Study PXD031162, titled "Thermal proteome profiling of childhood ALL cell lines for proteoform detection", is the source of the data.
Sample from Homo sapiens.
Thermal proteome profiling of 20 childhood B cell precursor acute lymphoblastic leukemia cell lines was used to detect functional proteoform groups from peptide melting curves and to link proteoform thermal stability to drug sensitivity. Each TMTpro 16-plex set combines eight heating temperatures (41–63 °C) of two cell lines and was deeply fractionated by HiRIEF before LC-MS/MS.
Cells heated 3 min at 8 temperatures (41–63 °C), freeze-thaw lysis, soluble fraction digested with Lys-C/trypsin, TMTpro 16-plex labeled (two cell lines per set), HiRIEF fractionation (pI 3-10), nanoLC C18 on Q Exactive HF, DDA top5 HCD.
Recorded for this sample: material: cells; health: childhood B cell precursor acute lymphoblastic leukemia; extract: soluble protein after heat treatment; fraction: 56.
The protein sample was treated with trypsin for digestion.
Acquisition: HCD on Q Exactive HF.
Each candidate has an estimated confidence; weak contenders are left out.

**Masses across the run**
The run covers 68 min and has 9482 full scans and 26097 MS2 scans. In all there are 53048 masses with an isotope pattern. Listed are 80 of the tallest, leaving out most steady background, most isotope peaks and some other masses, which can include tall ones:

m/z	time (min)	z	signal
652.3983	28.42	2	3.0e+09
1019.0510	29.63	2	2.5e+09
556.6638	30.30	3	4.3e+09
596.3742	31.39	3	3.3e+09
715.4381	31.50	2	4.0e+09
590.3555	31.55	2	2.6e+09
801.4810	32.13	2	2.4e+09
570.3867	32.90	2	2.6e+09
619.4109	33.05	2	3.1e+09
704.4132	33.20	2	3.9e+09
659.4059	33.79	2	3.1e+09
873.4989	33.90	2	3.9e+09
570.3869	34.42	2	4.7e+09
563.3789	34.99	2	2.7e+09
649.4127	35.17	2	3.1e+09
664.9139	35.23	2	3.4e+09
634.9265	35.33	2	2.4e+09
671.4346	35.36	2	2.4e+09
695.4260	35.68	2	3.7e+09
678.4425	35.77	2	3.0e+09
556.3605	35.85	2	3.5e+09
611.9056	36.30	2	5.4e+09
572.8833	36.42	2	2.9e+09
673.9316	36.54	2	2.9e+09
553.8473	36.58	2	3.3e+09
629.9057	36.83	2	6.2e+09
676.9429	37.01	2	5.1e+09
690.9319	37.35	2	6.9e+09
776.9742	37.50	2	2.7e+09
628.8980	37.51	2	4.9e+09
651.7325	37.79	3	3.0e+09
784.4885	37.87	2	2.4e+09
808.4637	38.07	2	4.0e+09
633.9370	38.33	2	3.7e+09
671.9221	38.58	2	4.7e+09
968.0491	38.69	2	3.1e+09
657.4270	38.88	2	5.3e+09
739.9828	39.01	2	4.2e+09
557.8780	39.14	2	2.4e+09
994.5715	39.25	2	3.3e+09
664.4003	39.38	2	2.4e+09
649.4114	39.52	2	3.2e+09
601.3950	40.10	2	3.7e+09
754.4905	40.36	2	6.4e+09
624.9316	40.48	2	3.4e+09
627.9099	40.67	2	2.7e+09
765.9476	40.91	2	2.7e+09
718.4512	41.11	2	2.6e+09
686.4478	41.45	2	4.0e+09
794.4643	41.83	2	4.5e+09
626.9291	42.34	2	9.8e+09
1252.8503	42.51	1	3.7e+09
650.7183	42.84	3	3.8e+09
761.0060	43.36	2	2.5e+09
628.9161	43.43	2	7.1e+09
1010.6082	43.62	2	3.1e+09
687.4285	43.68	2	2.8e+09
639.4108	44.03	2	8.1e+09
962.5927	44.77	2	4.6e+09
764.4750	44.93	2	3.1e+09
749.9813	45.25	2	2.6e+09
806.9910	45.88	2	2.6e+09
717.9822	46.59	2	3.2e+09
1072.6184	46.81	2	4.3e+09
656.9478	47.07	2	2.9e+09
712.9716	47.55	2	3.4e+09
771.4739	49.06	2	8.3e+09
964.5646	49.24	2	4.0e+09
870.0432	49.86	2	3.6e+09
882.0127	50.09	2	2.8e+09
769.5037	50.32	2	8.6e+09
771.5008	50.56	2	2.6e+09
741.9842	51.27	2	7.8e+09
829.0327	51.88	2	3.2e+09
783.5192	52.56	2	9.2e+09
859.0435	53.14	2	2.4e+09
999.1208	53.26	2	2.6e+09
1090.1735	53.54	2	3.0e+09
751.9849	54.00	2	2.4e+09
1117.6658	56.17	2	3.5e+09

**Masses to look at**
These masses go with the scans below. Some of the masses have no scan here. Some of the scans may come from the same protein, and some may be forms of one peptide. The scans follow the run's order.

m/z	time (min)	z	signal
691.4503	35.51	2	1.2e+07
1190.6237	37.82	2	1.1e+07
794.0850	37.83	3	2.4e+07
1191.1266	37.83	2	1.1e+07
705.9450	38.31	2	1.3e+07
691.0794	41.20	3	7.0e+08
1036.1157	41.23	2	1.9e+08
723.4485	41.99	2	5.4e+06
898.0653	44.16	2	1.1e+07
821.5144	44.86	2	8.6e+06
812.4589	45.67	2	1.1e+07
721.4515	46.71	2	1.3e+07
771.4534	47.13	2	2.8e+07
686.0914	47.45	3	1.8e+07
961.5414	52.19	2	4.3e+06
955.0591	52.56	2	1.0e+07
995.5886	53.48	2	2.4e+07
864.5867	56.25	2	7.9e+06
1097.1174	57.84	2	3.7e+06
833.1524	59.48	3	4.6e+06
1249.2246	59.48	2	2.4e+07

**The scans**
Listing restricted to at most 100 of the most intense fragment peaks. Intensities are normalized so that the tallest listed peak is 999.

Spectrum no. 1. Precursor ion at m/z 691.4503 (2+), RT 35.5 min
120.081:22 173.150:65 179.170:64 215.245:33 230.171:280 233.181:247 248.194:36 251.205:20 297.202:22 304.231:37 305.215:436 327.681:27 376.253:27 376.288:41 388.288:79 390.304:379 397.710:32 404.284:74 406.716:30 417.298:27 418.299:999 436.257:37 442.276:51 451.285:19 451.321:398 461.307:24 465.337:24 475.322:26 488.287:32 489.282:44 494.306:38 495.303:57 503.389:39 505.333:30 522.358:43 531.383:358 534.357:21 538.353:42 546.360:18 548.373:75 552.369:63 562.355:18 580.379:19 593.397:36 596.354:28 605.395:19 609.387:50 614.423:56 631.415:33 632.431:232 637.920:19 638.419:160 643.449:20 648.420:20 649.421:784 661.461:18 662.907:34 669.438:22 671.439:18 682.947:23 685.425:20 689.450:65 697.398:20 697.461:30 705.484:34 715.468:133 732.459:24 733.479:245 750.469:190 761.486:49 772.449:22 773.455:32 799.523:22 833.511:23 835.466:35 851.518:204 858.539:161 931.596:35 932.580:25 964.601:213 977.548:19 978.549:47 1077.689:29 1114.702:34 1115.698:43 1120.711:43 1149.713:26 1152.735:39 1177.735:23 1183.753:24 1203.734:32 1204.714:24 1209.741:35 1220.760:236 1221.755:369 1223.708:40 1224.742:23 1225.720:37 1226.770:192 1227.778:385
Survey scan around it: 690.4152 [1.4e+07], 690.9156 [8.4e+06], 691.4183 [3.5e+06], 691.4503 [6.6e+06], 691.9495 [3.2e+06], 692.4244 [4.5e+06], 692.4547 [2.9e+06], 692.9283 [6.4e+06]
Putative IDs:
#1 (tmtpro)-IITTPTK(tmtpro): 0.99
Protein: Kinesin-like protein KIF15 (KIF15, Q9NS87)
Ions assigned: {"418.299": "b_1", "649.421": "y_3", "305.215": "tag ion", "451.321": "y_1", "390.304": "a_1", "531.383": "b_2", "733.479": "b_4", "632.431": "b_3", "964.601": "y_6", "851.518": "y_5", "750.469": "y_4", "715.468": "b_4-H2O", "552.369": "y_2", "614.423": "b_3-H2O", "503.389": "a_2", "705.484": "a_4", "631.415": "y_3-H2O", "732.459": "y_4-H2O", "833.511": "y_5-H2O", "534.357": "y_2-H2O"}

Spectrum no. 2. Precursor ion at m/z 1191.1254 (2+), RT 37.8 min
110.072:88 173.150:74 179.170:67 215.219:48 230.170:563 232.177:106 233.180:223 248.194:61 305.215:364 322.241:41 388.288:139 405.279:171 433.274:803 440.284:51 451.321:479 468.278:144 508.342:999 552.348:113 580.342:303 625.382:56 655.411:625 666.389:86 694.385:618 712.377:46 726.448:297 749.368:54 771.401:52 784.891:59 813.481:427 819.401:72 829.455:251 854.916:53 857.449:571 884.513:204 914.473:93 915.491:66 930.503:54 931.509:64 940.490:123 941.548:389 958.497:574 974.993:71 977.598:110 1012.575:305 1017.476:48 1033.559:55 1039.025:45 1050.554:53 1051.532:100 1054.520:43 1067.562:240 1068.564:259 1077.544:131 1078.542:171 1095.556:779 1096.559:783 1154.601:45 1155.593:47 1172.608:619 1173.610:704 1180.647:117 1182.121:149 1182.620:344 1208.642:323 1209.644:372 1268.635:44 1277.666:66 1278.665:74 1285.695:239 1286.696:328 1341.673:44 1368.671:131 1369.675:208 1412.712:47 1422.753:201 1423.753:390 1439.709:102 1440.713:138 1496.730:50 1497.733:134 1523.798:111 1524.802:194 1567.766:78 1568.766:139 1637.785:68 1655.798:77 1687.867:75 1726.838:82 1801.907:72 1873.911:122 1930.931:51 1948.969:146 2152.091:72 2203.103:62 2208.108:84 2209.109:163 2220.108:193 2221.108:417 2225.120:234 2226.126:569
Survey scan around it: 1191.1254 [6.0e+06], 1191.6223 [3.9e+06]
Putative IDs:
#1 (tmtpro)-QFNYTHIC(cam)AGASAFGK(tmtpro) via the M+1 peak: 0.99
Protein: Electron transfer flavoprotein subunit alpha, mitochondrial (ETFA, P13804)
Ions assigned: {"508.342": "y_2", "433.274": "b_1", "1096.559": "b_6 13C", "1095.556": "b_6", "1173.610": "y_9 13C", "655.411": "y_3", "1172.608": "y_9", "694.385": "b_3", "958.497": "b_5", "857.449": "b_4", "451.321": "y_1", "813.481": "y_5", "1423.753": "y_11 13C", "941.548": "y_7", "1209.644": "b_7 13C", "305.215": "tag ion", "1286.696": "y_10 13C", "1208.642": "b_7", "1012.575": "y_8", "580.342": "b_2", "726.448": "y_4", "1068.564": "a_6 13C", "829.455": "a_4", "1067.562": "a_6", "1285.695": "y_10", "1369.675": "b_8 13C", "884.513": "y_6", "1422.753": "y_11", "1524.802": "y_12 13C", "405.279": "a_1", "1078.542": "b_6-H2O 13C", "1568.766": "b_11 13C", "1440.713": "b_9 13C", "1497.733": "b_10 13C", "1077.544": "b_6-H2O", "1368.671": "b_8", "940.490": "b_5-H2O", "1180.647": "a_7", "552.348": "a_2", "1523.798": "y_12", "1439.709": "b_9", "110.072": "immonium H", "666.389": "a_3", "1567.766": "b_11", "1637.785": "b_12-NH3", "931.509": "a_5 13C", "930.503": "a_5", "854.916": "b_13-NH3²⁺", "1930.931": "y_15-NH3", "1496.730": "b_10", "1154.601": "y_9-H2O"}

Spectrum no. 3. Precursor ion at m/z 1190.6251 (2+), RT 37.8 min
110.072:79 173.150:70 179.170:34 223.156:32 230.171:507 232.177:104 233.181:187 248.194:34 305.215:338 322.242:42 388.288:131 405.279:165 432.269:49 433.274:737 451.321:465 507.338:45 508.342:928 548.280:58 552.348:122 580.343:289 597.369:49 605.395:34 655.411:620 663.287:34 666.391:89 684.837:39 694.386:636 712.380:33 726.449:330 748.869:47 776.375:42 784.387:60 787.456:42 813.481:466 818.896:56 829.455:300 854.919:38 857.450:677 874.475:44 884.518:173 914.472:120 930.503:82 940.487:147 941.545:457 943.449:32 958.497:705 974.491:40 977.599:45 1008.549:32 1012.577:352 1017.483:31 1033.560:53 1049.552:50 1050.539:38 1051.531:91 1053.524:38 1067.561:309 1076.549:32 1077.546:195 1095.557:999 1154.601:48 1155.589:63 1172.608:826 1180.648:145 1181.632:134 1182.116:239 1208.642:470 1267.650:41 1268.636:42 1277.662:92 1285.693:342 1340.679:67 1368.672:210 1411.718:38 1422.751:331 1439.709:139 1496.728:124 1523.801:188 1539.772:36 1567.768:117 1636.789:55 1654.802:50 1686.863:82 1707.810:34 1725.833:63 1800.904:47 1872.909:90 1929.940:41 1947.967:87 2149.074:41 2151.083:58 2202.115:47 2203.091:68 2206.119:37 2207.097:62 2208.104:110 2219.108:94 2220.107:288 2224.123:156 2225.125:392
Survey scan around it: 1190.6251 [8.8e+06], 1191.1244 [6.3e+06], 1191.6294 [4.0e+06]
Putative IDs:
#1 (tmtpro)-QFNYTHIC(cam)AGASAFGK(tmtpro): 0.99
Protein: Electron transfer flavoprotein subunit alpha, mitochondrial (ETFA, P13804)
Ions assigned: {"1095.557": "b_6", "508.342": "y_2", "1172.608": "y_9", "433.274": "b_1", "958.497": "b_5", "857.450": "b_4", "694.386": "b_3", "655.411": "y_3", "1208.642": "b_7", "813.481": "y_5", "451.321": "y_1", "941.545": "y_7", "1012.577": "y_8", "1285.693": "y_10", "305.215": "tag ion", "1422.751": "y_11", "726.449": "y_4", "1067.561": "a_6", "829.455": "a_4", "580.343": "b_2", "1182.116": "prec-NH3²⁺", "1368.672": "b_8", "1077.546": "b_6-H2O", "1523.801": "y_12", "884.518": "y_6", "405.279": "a_1", "940.487": "b_5-H2O", "1180.648": "a_7", "1439.709": "b_9", "1496.728": "b_10", "552.348": "a_2", "1567.768": "b_11", "1872.909": "b_14", "666.391": "a_3", "1947.967": "y_15", "930.503": "a_5", "1686.863": "y_13", "110.072": "immonium H", "1340.679": "a_8", "1155.589": "y_9-NH3", "1725.833": "b_13", "784.387": "b_11²⁺", "818.896": "b_12-H2O²⁺", "1636.789": "b_12-H2O", "1654.802": "b_12", "1154.601": "y_9-H2O", "748.869": "b_10²⁺", "1800.904": "y_14", "1929.940": "b_15", "974.491": "y_15²⁺", "684.837": "b_8²⁺", "1411.718": "a_9", "1539.772": "a_11"}

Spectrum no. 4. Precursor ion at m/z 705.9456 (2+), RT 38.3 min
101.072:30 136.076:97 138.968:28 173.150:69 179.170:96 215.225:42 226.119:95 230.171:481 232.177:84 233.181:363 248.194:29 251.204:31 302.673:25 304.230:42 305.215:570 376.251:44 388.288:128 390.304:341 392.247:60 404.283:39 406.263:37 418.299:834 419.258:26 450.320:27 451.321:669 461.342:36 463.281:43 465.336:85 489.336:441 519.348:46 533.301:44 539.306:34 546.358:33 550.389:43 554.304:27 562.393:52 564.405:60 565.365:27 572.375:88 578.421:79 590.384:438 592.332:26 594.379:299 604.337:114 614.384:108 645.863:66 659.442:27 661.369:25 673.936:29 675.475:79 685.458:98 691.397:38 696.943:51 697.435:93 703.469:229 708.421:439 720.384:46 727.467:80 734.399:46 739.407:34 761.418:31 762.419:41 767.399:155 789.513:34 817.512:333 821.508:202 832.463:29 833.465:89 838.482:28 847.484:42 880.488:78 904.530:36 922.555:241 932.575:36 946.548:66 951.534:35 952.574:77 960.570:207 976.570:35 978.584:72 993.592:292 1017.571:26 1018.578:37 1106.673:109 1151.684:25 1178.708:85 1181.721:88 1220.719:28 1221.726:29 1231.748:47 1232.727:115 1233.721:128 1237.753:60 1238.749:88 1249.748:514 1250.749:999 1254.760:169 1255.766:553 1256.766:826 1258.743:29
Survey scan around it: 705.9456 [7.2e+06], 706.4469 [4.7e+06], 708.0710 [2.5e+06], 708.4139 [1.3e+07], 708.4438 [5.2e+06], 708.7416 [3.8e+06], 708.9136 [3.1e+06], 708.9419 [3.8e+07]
Putative IDs:
#1 (tmtpro)-LATLNE(me)K(tmtpro): 0.90
Protein: Protein BRICK1 (BRK1, Q8WUW1)
Ions assigned: {"418.299": "b_1", "451.321": "y_1", "305.215": "tag ion", "489.336": "b_2", "708.421": "y_3", "590.384": "b_3", "390.304": "a_1", "817.512": "b_5", "594.379": "y_2", "993.592": "y_6", "922.555": "y_5", "703.469": "b_4", "960.570": "b_6", "821.508": "y_4", "685.458": "b_4-H2O", "697.435": "prec-NH3²⁺", "572.375": "b_3-H2O", "675.475": "a_4", "562.393": "a_3", "696.943": "prec-H2O²⁺", "691.397": "y_3-NH3", "932.575": "a_6", "461.342": "a_2", "976.570": "y_6-NH3", "789.513": "a_5"}

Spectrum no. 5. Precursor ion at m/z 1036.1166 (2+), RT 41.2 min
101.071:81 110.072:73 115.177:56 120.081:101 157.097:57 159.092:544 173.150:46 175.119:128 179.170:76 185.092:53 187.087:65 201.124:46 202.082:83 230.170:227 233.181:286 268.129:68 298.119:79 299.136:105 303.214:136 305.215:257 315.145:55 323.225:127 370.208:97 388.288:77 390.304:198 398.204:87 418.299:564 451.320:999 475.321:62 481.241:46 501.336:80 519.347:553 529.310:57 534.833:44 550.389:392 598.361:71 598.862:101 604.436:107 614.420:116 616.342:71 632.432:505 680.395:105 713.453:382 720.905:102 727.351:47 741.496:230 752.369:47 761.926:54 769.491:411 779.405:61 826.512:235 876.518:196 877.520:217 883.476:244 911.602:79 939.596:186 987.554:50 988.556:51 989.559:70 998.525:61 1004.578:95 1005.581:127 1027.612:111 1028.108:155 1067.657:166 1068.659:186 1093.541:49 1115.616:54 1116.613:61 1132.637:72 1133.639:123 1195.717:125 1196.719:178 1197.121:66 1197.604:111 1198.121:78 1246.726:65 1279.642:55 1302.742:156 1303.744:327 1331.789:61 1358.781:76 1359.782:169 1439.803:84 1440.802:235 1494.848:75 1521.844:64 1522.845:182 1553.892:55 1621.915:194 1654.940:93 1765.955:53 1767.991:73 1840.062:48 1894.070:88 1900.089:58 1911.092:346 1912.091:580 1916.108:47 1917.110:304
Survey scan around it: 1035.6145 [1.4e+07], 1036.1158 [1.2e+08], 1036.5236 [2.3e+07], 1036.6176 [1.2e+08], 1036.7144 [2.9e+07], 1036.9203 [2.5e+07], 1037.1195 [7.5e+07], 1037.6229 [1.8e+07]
Putative IDs:
#1 (tmtpro)-LTLHGLQQYYVK(tmtpro): 0.99
Protein: ATP-dependent RNA helicase DDX39A (DDX39A, O00148) (or a close relative)
Ions assigned: {"451.320": "y_1", "418.299": "b_1", "519.347": "b_2", "632.432": "b_3", "769.491": "b_4", "550.389": "y_2", "713.453": "y_3", "305.215": "tag ion", "826.512": "b_5", "741.496": "a_4", "877.520": "y_4 13C", "390.304": "a_1", "876.518": "y_4", "1068.659": "b_7 13C", "939.596": "b_6", "1196.719": "b_8 13C", "1067.657": "b_7", "1302.742": "y_8", "1028.108": "prec-NH3²⁺ 13C", "1195.717": "b_8", "614.420": "b_3-H2O", "1027.612": "prec-NH3²⁺", "604.436": "a_3", "598.862": "b_8²⁺ 13C", "370.208": "internal-LQQ", "1004.578": "y_5", "1439.803": "y_9", "101.071": "immonium Q", "501.336": "b_2-H2O", "911.602": "a_6", "1358.781": "b_9", "110.072": "immonium H", "1132.637": "y_6", "598.361": "b_8²⁺", "1521.844": "b_10", "1116.613": "y_6-NH3 13C", "1115.616": "y_6-NH3", "988.556": "y_5-NH3 13C", "987.554": "y_5-NH3"}

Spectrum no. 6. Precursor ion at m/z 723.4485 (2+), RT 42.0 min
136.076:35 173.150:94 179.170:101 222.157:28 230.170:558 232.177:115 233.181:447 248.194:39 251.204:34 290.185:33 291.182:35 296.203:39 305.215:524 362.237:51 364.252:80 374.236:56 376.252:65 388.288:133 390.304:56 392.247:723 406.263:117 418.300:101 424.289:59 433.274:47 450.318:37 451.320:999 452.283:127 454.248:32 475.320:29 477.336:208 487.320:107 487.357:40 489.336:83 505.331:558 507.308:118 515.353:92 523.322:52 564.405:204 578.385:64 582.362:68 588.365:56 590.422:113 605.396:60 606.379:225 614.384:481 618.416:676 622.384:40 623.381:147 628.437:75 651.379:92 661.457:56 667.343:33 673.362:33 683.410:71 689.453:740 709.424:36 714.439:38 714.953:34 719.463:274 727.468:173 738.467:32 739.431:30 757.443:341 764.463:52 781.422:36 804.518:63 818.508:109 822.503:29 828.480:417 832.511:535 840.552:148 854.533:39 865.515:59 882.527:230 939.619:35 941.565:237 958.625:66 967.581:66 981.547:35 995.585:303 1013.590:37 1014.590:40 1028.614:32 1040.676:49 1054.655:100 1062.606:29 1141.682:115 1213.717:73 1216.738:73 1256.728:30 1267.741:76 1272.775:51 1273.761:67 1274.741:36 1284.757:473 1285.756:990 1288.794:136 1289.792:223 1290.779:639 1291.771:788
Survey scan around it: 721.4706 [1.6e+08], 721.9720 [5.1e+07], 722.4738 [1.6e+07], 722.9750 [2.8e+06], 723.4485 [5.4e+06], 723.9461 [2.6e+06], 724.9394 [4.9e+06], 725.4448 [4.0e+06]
Putative IDs:
#1 (tmtpro)-SILAE(me)YK(tmtpro): 0.90
Protein: Developmentally-regulated GTP-binding protein 1 (DRG1, Q9Y295)
Ions assigned: {"451.320": "y_1", "689.453": "b_4", "392.247": "b_1", "618.416": "b_3", "505.331": "b_2", "832.511": "b_5", "305.215": "tag ion", "614.384": "y_2", "828.480": "y_4", "757.443": "y_3", "941.565": "y_5", "477.336": "a_2", "590.422": "a_3", "487.320": "b_2-H2O", "1054.655": "y_6", "364.252": "a_1", "804.518": "a_5", "661.457": "a_4", "714.439": "prec-H2O²⁺", "136.076": "immonium Y", "739.431": "y_3-H2O"}

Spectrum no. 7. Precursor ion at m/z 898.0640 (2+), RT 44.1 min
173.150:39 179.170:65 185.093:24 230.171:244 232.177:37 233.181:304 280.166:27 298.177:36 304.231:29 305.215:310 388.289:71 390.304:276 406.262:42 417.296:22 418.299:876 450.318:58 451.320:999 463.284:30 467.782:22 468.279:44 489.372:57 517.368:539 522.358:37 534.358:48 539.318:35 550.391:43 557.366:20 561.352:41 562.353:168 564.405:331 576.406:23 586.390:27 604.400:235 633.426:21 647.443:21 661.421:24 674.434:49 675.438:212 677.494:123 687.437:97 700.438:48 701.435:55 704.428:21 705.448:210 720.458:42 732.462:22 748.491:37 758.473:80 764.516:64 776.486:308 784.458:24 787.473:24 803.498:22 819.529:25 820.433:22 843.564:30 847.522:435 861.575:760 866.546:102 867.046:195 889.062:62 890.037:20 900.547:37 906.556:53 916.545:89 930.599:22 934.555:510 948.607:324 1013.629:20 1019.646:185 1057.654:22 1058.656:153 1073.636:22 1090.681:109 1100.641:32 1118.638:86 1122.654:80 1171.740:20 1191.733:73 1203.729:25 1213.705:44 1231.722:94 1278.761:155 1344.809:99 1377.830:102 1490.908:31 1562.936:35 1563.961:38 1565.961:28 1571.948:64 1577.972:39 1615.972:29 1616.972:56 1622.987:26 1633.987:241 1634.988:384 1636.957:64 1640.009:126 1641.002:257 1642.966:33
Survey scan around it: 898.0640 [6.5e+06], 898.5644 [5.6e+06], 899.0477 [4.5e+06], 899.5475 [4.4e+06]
Putative IDs:
#1 (tmtpro)-LVSTAASPSLIK(tmtpro): 0.99
Protein: Lamina-associated polypeptide 2, isoform alpha (TMPO, P42166)
Ions assigned: {"451.320": "y_1", "418.299": "b_1", "861.575": "y_5", "517.368": "b_2", "934.555": "b_7", "847.522": "b_6", "564.405": "y_2", "948.607": "y_6", "305.215": "tag ion", "776.486": "b_5", "390.304": "a_1", "604.400": "b_3", "705.448": "b_4", "1019.646": "y_7", "1278.761": "y_10", "677.494": "y_3", "1090.681": "y_8", "1377.830": "y_11", "1344.809": "b_11", "687.437": "b_4-H2O", "1231.722": "b_10", "916.545": "b_7-H2O", "1118.638": "b_9", "758.473": "b_5-H2O", "1191.733": "y_9", "764.516": "y_4", "889.062": "prec-H2O²⁺", "489.372": "a_2", "906.556": "a_7", "1213.705": "b_10-H2O", "748.491": "a_5", "298.177": "internal-PSL", "843.564": "y_5-H2O", "586.390": "b_3-H2O", "280.166": "internal-PSL-H2O", "1203.729": "a_10", "819.529": "a_6", "185.093": "internal-SP", "576.406": "a_3", "930.599": "y_6-H2O"}

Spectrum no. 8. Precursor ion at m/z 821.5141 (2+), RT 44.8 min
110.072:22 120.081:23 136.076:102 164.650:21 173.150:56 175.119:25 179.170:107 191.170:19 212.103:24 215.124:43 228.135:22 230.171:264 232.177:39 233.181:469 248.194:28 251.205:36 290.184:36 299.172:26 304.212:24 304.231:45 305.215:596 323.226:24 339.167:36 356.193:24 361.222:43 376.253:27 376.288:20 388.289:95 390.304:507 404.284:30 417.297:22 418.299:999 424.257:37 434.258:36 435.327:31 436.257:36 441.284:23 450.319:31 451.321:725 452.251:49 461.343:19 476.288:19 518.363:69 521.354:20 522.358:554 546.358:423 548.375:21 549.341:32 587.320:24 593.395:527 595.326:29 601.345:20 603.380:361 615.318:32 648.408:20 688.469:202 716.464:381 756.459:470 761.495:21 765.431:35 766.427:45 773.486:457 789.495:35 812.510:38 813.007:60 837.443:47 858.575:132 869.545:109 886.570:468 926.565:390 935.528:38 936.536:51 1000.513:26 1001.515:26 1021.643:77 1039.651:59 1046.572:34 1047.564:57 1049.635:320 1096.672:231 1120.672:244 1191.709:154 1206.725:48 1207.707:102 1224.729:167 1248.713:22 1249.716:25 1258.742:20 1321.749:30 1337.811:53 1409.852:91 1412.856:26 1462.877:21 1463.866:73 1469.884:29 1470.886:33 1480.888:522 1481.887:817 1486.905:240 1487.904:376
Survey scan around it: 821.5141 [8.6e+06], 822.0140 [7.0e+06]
Putative IDs:
#1 (tmtpro)-IQGLGLYAAK(tmtpro): 0.99
Protein: Histone-lysine N-methyltransferase 2D (KMT2D, O14686)
Ions assigned: {"418.299": "b_1", "451.321": "y_1", "305.215": "tag ion", "522.358": "y_2", "593.395": "y_3", "390.304": "a_1", "756.459": "y_4", "886.570": "b_6", "773.486": "b_5", "546.358": "b_2", "926.565": "y_6", "716.464": "b_4", "603.380": "b_3", "1049.635": "b_7", "1120.672": "b_8", "1096.672": "y_8", "688.469": "a_4", "1224.729": "y_9", "1191.709": "b_9", "858.575": "a_6", "869.545": "y_5", "1207.707": "y_9-NH3", "136.076": "immonium Y", "1021.643": "a_7", "518.363": "a_2", "813.007": "prec-NH3²⁺", "1039.651": "y_7", "812.510": "prec-H2O²⁺", "299.172": "internal-QGL", "356.193": "internal-QGLG", "228.135": "internal-GLG"}

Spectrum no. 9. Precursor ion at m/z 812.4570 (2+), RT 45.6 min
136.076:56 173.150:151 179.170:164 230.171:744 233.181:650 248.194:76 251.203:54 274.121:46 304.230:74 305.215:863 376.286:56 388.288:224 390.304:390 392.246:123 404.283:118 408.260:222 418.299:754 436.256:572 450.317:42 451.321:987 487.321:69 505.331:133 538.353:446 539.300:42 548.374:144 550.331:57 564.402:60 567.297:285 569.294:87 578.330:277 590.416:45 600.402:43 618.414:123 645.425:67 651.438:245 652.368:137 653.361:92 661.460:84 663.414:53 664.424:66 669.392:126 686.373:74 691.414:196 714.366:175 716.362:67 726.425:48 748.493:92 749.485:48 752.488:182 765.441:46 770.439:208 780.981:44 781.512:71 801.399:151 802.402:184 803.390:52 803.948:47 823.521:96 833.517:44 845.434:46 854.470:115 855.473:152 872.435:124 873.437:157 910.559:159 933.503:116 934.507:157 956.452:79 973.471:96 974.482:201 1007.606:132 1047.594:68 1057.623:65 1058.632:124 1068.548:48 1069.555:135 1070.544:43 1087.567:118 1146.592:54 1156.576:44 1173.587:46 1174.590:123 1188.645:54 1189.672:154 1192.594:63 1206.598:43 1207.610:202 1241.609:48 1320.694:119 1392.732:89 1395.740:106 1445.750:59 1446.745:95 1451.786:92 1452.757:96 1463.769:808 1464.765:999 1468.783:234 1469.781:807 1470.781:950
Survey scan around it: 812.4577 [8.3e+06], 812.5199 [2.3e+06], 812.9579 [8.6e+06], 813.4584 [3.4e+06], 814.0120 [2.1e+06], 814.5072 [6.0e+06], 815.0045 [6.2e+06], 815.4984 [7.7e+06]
Putative IDs:
#1 (tmtpro)-MMFSATLSK(tmtpro): 0.99
Protein: ATP-dependent RNA helicase DDX39A (DDX39A, O00148) (or a close relative)
Ions assigned: {"451.321": "y_1", "305.215": "tag ion", "436.256": "b_1", "538.353": "y_2", "567.297": "b_2", "651.438": "y_3", "408.260": "a_1", "752.488": "y_4", "714.366": "b_3", "910.559": "y_6", "801.399": "b_4", "872.435": "b_5", "823.521": "y_5", "686.373": "a_3", "1057.623": "y_7", "1068.548": "b_7-H2O", "803.948": "prec-NH3²⁺", "1173.587": "b_8", "539.300": "a_2"}

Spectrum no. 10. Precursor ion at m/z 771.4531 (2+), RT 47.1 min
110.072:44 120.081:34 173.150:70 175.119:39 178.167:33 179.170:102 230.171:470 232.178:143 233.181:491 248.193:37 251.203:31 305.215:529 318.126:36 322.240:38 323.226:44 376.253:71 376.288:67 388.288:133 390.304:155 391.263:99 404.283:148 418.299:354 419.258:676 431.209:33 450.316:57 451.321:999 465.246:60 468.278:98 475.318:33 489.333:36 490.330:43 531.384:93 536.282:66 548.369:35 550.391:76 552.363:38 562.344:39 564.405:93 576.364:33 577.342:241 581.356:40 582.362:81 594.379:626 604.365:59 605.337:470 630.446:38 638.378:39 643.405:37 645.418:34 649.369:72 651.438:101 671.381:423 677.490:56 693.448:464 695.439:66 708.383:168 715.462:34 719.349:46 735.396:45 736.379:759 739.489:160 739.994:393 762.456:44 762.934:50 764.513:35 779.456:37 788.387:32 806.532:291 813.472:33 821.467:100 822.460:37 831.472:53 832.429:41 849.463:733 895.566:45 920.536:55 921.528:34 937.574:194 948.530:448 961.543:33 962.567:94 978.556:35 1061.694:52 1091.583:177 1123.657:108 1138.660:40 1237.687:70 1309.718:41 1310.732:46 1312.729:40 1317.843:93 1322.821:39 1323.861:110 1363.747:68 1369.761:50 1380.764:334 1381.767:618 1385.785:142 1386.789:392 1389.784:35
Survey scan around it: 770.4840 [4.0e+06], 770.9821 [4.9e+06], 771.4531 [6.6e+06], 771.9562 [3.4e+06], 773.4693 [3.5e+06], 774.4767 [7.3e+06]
Putative IDs:
#1 (tmtpro)-NWMLVE(me)K(tmtpro): 0.90
Protein: Adenosine kinase (ADK, P55263)
Ions assigned: {"451.321": "y_1", "736.379": "b_3", "849.463": "b_4", "419.258": "b_1", "594.379": "y_2", "305.215": "tag ion", "605.337": "b_2", "693.448": "y_3", "948.530": "b_5", "806.532": "y_4", "577.342": "a_2", "937.574": "y_5", "1091.583": "b_6", "708.383": "a_3", "1123.657": "y_6", "821.467": "a_4", "391.263": "a_1", "920.536": "a_5", "719.349": "b_3-NH3", "762.456": "prec-H2O²⁺", "832.429": "b_4-NH3", "318.126": "internal-WM", "576.364": "y_2-H2O", "431.209": "internal-WML"}

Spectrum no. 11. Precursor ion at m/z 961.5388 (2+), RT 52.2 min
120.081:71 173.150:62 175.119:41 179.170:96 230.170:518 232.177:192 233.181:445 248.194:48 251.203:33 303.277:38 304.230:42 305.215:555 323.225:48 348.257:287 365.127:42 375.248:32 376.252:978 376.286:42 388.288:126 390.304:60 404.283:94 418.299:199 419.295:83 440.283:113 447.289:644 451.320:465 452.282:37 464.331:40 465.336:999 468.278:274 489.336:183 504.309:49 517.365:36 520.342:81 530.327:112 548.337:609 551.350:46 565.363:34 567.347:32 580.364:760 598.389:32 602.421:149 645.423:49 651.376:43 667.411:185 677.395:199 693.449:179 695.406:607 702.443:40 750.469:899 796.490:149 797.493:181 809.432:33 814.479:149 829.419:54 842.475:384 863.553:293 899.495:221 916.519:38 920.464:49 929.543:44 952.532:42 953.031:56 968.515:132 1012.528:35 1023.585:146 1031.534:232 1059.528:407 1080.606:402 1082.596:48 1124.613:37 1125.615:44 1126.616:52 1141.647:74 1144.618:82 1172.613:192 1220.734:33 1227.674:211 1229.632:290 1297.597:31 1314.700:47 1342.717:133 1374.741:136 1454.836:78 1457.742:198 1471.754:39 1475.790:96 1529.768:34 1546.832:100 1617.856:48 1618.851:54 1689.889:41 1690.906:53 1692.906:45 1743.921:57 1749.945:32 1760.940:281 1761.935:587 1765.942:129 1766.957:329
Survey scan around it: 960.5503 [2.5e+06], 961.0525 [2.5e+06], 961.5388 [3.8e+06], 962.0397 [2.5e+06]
Putative IDs: not identified

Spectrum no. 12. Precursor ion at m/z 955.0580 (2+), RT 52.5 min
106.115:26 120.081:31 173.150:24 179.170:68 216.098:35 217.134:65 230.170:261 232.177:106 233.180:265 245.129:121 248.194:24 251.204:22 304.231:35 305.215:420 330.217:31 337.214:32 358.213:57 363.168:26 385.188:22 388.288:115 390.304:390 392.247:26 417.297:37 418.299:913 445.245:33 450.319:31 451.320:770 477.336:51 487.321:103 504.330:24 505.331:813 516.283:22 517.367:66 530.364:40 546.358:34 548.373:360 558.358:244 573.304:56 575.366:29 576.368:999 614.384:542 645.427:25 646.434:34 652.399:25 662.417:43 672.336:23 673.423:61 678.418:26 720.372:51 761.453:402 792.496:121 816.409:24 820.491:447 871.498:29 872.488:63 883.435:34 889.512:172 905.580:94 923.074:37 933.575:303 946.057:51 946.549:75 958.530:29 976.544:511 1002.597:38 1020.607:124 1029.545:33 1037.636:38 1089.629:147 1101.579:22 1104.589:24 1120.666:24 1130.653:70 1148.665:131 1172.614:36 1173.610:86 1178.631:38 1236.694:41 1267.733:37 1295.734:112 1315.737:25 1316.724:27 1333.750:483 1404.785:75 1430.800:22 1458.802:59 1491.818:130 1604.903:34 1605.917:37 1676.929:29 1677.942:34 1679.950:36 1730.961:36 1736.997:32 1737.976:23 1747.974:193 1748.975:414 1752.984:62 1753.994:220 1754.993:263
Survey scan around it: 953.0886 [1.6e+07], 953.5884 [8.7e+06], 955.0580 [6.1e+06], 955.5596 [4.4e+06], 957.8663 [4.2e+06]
Putative IDs:
#1 (tmtpro)-LSAPFISQFYK(tmtpro): 0.99
Protein: Adenosine kinase (ADK, P55263)
Ions assigned: {"576.368": "b_3", "418.299": "b_1", "505.331": "b_2", "451.320": "y_1", "614.384": "y_2", "976.544": "y_5", "1333.750": "y_8", "820.491": "b_5", "305.215": "tag ion", "761.453": "y_3", "390.304": "a_1", "548.373": "a_3", "933.575": "b_6", "558.358": "b_3-H2O", "889.512": "y_4", "1089.629": "y_6", "1148.665": "b_8", "1491.818": "y_10", "1020.607": "b_7", "245.129": "internal-PF", "792.496": "a_5", "1295.734": "b_9", "487.321": "b_2-H2O", "905.580": "a_6", "1404.785": "y_9", "946.549": "prec-NH3²⁺", "1130.653": "b_8-H2O", "217.134": "internal-PF-CO", "872.488": "y_4-NH3", "673.423": "b_4", "1458.802": "b_10", "358.213": "internal-PFI", "573.304": "internal-PFISQ", "720.372": "internal-PFISQF", "477.336": "a_2", "946.057": "prec-H2O²⁺", "1236.694": "y_7", "1002.597": "b_7-H2O", "1267.733": "a_9", "216.098": "internal-SQ", "445.245": "internal-PFIS", "120.081": "immonium F", "958.530": "y_5-H2O", "871.498": "y_4-H2O", "1316.724": "y_8-NH3", "363.168": "internal-SQF", "645.427": "a_4", "1315.737": "y_8-H2O", "1120.666": "a_8", "1430.800": "a_10"}

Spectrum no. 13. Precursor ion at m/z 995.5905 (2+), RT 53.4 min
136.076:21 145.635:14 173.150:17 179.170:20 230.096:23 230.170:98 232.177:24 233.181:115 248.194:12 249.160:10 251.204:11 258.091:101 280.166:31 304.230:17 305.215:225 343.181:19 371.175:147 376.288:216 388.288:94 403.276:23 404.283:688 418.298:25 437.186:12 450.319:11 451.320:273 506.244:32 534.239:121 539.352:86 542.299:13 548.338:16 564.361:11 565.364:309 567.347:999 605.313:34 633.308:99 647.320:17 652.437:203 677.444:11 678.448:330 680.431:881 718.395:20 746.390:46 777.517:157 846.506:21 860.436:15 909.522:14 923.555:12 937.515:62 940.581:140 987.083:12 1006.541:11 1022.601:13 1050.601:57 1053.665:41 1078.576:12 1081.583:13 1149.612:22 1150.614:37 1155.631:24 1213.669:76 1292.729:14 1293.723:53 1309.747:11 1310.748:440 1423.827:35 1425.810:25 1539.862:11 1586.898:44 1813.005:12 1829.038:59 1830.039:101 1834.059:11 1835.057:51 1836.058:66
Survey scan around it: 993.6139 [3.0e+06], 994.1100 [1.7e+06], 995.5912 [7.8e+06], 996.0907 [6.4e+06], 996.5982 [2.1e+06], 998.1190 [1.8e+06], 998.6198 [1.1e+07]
Putative IDs:
#1 (tmtpro)-VYIPC(cam)IYVLNK(tmtpro): 0.99
Protein: Developmentally-regulated GTP-binding protein 1 (DRG1, Q9Y295)
Ions assigned: {"567.347": "b_2", "680.431": "b_3", "404.283": "b_1", "1310.748": "y_8", "678.448": "y_3", "565.364": "y_2", "451.320": "y_1", "305.215": "tag ion", "376.288": "a_1", "652.437": "a_3", "777.517": "y_4", "371.175": "internal-IPC(cam)", "940.581": "y_5", "534.239": "internal-YIPC(cam)", "258.091": "internal-PC(cam)", "633.308": "internal-PC(cam)IYV", "539.352": "a_2", "1213.669": "b_7", "937.515": "b_5", "1050.601": "b_6", "1293.723": "y_8-NH3", "746.390": "internal-PC(cam)IYVL", "1586.898": "y_10", "1053.665": "y_6", "1423.827": "y_9", "1425.810": "b_9", "230.096": "internal-PC(cam)-CO", "136.076": "immonium Y", "548.338": "y_2-NH3", "909.522": "a_5", "1022.601": "a_6", "987.083": "prec-NH3²⁺", "923.555": "y_5-NH3", "437.186": "internal-C(cam)IY", "1539.862": "b_10"}

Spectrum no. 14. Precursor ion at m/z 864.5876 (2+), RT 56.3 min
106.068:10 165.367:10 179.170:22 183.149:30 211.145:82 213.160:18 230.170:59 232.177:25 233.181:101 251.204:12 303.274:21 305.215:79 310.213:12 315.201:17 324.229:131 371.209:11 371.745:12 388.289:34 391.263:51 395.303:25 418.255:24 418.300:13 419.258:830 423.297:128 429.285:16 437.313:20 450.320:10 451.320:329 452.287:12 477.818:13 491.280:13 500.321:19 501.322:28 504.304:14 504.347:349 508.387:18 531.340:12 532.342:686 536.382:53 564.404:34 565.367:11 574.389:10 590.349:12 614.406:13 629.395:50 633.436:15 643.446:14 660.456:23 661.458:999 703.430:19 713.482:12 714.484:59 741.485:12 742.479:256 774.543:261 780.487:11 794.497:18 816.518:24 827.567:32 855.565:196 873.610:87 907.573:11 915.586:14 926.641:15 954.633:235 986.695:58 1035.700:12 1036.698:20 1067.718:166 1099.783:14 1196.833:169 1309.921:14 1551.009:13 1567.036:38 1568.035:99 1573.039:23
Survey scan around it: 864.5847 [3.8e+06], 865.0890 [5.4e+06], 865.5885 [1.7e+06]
Putative IDs:
#1 (tmtpro)-NIPIIVLPLK(tmtpro): 0.99
Protein: Immunoglobulin superfamily member 3 (IGSF3, O75054)
Ions assigned: {"661.458": "y_3", "419.258": "b_1", "532.342": "b_2", "504.347": "a_2", "451.320": "y_1", "774.543": "y_4", "742.479": "b_4", "954.633": "b_6", "855.565": "b_5", "1196.833": "y_8", "1067.718": "b_7", "324.229": "internal-IPI", "423.297": "internal-PIIV", "873.610": "y_5", "211.145": "internal-IP", "305.215": "tag ion", "714.484": "a_4", "986.695": "y_6", "536.382": "internal-PIIVL", "391.263": "a_1", "629.395": "b_3", "564.404": "y_2", "827.567": "a_5", "183.149": "internal-IP-CO", "437.313": "y_5²⁺", "213.160": "internal-IV", "926.641": "a_6", "633.436": "internal-PIIVLP", "1309.921": "y_9", "1099.783": "y_7", "643.446": "y_3-H2O", "310.213": "internal-VLP"}

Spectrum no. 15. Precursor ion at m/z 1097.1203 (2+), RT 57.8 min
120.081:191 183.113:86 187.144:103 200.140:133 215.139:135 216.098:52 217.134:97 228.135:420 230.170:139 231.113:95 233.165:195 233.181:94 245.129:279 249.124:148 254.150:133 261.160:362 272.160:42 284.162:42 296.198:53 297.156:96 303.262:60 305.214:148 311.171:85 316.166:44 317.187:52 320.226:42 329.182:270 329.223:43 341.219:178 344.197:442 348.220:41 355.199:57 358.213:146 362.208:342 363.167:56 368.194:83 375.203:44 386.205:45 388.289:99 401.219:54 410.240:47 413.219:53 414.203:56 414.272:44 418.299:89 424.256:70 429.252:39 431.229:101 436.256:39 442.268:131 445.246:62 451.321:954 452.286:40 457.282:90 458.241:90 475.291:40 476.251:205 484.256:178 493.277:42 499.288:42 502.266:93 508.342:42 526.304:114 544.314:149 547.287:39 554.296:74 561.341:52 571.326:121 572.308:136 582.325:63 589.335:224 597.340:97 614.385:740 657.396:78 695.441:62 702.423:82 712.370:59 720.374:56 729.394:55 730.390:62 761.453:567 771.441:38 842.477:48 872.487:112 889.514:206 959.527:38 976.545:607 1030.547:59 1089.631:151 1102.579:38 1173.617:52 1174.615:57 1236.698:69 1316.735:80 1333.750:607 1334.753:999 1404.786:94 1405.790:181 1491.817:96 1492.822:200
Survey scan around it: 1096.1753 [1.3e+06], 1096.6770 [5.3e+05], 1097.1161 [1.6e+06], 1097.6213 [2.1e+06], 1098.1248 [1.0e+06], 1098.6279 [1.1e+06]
Compared with scan 12, this peptide measures about 284.12 Da heavier. Recurring here: scan 12's y_3, y_4, y_5, y_6, y_7, y_8, y_9 and y_10. Shifted by that mass: scan 12's b_1 to 702.423 (b_6 here).
Putative IDs:
#1 IFTLNLSAPFISQFYK(tmtpro): 0.99
Protein: Adenosine kinase (ADK, P55263)
Ions assigned: {"451.321": "y_1", "614.385": "y_2", "976.545": "y_5", "1333.750": "y_8", "761.453": "y_3", "344.197": "b_3-H2O", "228.135": "internal-LN", "261.160": "b_2", "362.208": "b_3", "245.129": "internal-PF", "329.182": "internal-TLN", "589.335": "b_5", "889.514": "y_4", "476.251": "internal-FTLN", "233.165": "a_2", "120.081": "immonium F", "341.219": "internal-LNL", "1089.631": "y_6", "249.124": "internal-FT", "305.214": "tag ion", "358.213": "internal-PFI", "572.308": "b_5-NH3", "215.139": "internal-TL", "200.140": "internal-LN-CO", "254.150": "internal-LSA-H2O", "442.268": "internal-TLNL", "571.326": "b_5-H2O", "872.487": "y_4-NH3", "187.144": "internal-TL-CO", "217.134": "internal-PF-CO", "1491.817": "y_10", "231.113": "internal-FT-H2O", "1404.786": "y_9", "457.282": "b_4-H2O", "311.171": "internal-TLN-H2O", "702.423": "b_6", "1316.735": "y_8-NH3", "1236.698": "y_7", "445.246": "internal-PFIS", "363.167": "internal-SQF", "720.374": "internal-PFISQF", "216.098": "internal-SQ", "561.341": "a_5", "842.477": "b_8-H2O", "386.205": "internal-NLSA", "316.166": "internal-APF", "272.160": "internal-LSA", "475.291": "b_4", "429.252": "internal-APFI", "771.441": "b_7-H2O"}

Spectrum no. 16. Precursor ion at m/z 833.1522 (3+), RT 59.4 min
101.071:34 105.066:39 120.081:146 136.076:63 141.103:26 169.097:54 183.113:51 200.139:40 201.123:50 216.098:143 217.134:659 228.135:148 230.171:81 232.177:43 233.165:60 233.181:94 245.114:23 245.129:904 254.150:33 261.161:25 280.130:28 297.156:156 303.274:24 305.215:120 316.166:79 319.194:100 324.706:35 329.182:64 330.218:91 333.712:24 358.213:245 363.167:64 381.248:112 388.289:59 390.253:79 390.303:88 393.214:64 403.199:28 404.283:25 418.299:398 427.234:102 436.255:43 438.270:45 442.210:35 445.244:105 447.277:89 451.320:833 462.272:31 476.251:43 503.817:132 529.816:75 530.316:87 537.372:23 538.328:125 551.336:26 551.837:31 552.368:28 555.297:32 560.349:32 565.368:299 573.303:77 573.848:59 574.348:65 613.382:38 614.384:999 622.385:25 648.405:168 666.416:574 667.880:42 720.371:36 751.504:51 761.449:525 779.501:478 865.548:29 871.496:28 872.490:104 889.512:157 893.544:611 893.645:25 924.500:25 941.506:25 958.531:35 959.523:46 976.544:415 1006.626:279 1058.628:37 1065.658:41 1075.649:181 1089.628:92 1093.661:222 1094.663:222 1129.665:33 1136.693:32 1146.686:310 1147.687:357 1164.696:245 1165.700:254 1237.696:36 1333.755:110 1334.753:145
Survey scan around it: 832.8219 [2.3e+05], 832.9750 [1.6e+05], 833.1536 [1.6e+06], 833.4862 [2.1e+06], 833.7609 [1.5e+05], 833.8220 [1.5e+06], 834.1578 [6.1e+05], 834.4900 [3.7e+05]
Relative to scan 15, this peptide measures about 304.21 Da heavier. Shared peaks include scan 15's y_1, y_2, y_3, y_4, y_5, y_6 and y_8. Shifted by that mass: that scan's b_2 to 565.368, b_3 to 666.416, b_4 to 779.501, b_5 to 893.544, b_6 to 1006.626.
Putative IDs:
#1 (tmtpro)-IFTLNLSAPFISQFYK(tmtpro): 0.99
Protein: Adenosine kinase (ADK, P55263)
Ions assigned: {"614.384": "y_2", "245.129": "internal-PF", "451.320": "y_1", "217.134": "internal-PF-CO", "893.544": "b_5", "666.416": "b_3", "761.449": "y_3", "779.501": "b_4", "976.544": "y_5", "418.299": "b_1", "1147.687": "b_8-H2O 13C", "1146.686": "b_8-H2O", "565.368": "b_2", "1006.626": "b_6", "1165.700": "b_8 13C", "358.213": "internal-PFI", "1164.696": "b_8", "1093.661": "b_7", "1094.663": "b_7 13C", "1075.649": "b_7-H2O", "648.405": "b_3-H2O", "889.512": "y_4", "228.135": "internal-LN", "120.081": "immonium F", "1334.753": "y_8 13C", "216.098": "internal-SQ", "305.215": "tag ion", "1333.755": "y_8", "445.244": "internal-PFIS", "872.490": "y_4-NH3", "1089.628": "y_6", "390.303": "a_1", "316.166": "internal-APF", "573.303": "internal-PFISQ", "363.167": "internal-SQF", "329.182": "internal-TLN", "136.076": "immonium Y", "233.165": "internal-FI-CO", "169.097": "internal-AP", "183.113": "internal-LS-H2O", "751.504": "a_4", "201.123": "internal-LS", "959.523": "y_5-NH3", "476.251": "internal-FTLN", "1065.658": "a_7", "200.139": "internal-LN-CO", "720.371": "internal-PFISQF", "958.531": "y_5-H2O", "101.071": "immonium Q", "865.548": "a_5", "403.199": "internal-SAPF", "871.496": "y_4-H2O", "141.103": "internal-AP-CO", "261.161": "internal-FI", "537.372": "a_2"}

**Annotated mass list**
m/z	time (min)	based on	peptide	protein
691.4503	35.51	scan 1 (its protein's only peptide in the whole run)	(tmtpro)-IITTPTK(tmtpro)	KIF15 (rests on one peptide)
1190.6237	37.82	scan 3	(tmtpro)-QFNYTHIC(cam)AGASAFGK(tmtpro)	ETFA
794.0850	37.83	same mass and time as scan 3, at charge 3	(tmtpro)-QFNYTHIC(cam)AGASAFGK(tmtpro)	ETFA
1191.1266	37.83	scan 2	(tmtpro)-QFNYTHIC(cam)AGASAFGK(tmtpro) via the M+1 peak	ETFA
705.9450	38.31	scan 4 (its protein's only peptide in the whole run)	(tmtpro)-LATLNE(me)K(tmtpro)	BRK1 (rests on one peptide)
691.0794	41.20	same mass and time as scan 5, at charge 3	(tmtpro)-LTLHGLQQYYVK(tmtpro)	DDX39A (or a close relative)
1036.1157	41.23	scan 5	(tmtpro)-LTLHGLQQYYVK(tmtpro)	DDX39A (or a close relative)
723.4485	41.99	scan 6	(tmtpro)-SILAE(me)YK(tmtpro)	DRG1
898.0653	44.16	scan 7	(tmtpro)-LVSTAASPSLIK(tmtpro)	TMPO
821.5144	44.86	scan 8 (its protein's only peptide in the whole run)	(tmtpro)-IQGLGLYAAK(tmtpro)	KMT2D (rests on one peptide)
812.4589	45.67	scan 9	(tmtpro)-MMFSATLSK(tmtpro)	DDX39A (or a close relative)
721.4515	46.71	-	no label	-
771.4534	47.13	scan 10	(tmtpro)-NWMLVE(me)K(tmtpro)	ADK
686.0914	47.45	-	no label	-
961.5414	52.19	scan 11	no label	-
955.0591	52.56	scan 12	(tmtpro)-LSAPFISQFYK(tmtpro)	ADK
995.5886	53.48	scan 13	(tmtpro)-VYIPC(cam)IYVLNK(tmtpro)	DRG1
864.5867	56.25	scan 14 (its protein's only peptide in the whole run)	(tmtpro)-NIPIIVLPLK(tmtpro)	IGSF3 (rests on one peptide)
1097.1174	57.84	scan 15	IFTLNLSAPFISQFYK(tmtpro)	ADK
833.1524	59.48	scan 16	(tmtpro)-IFTLNLSAPFISQFYK(tmtpro)	ADK
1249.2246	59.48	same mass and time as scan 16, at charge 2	(tmtpro)-IFTLNLSAPFISQFYK(tmtpro)	ADK

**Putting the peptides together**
- Scans 5 and 9: 2 peptides of ATP-dependent RNA helicase DDX39A (DDX39A, O00148). These scans cover residues 224-232 and 256-267 of its 427 residues. Each could also come from a close relative.
- Scans 6 and 13: 2 peptides of Developmentally-regulated GTP-binding protein 1 (DRG1, Q9Y295). These scans cover residues 207-213 and 239-249 of its 367 residues.
- Scans 10, 12, 15 and 16: 3 peptides of Adenosine kinase (ADK, P55263). These scans cover residues 172-178 and 209-224 of its 362 residues.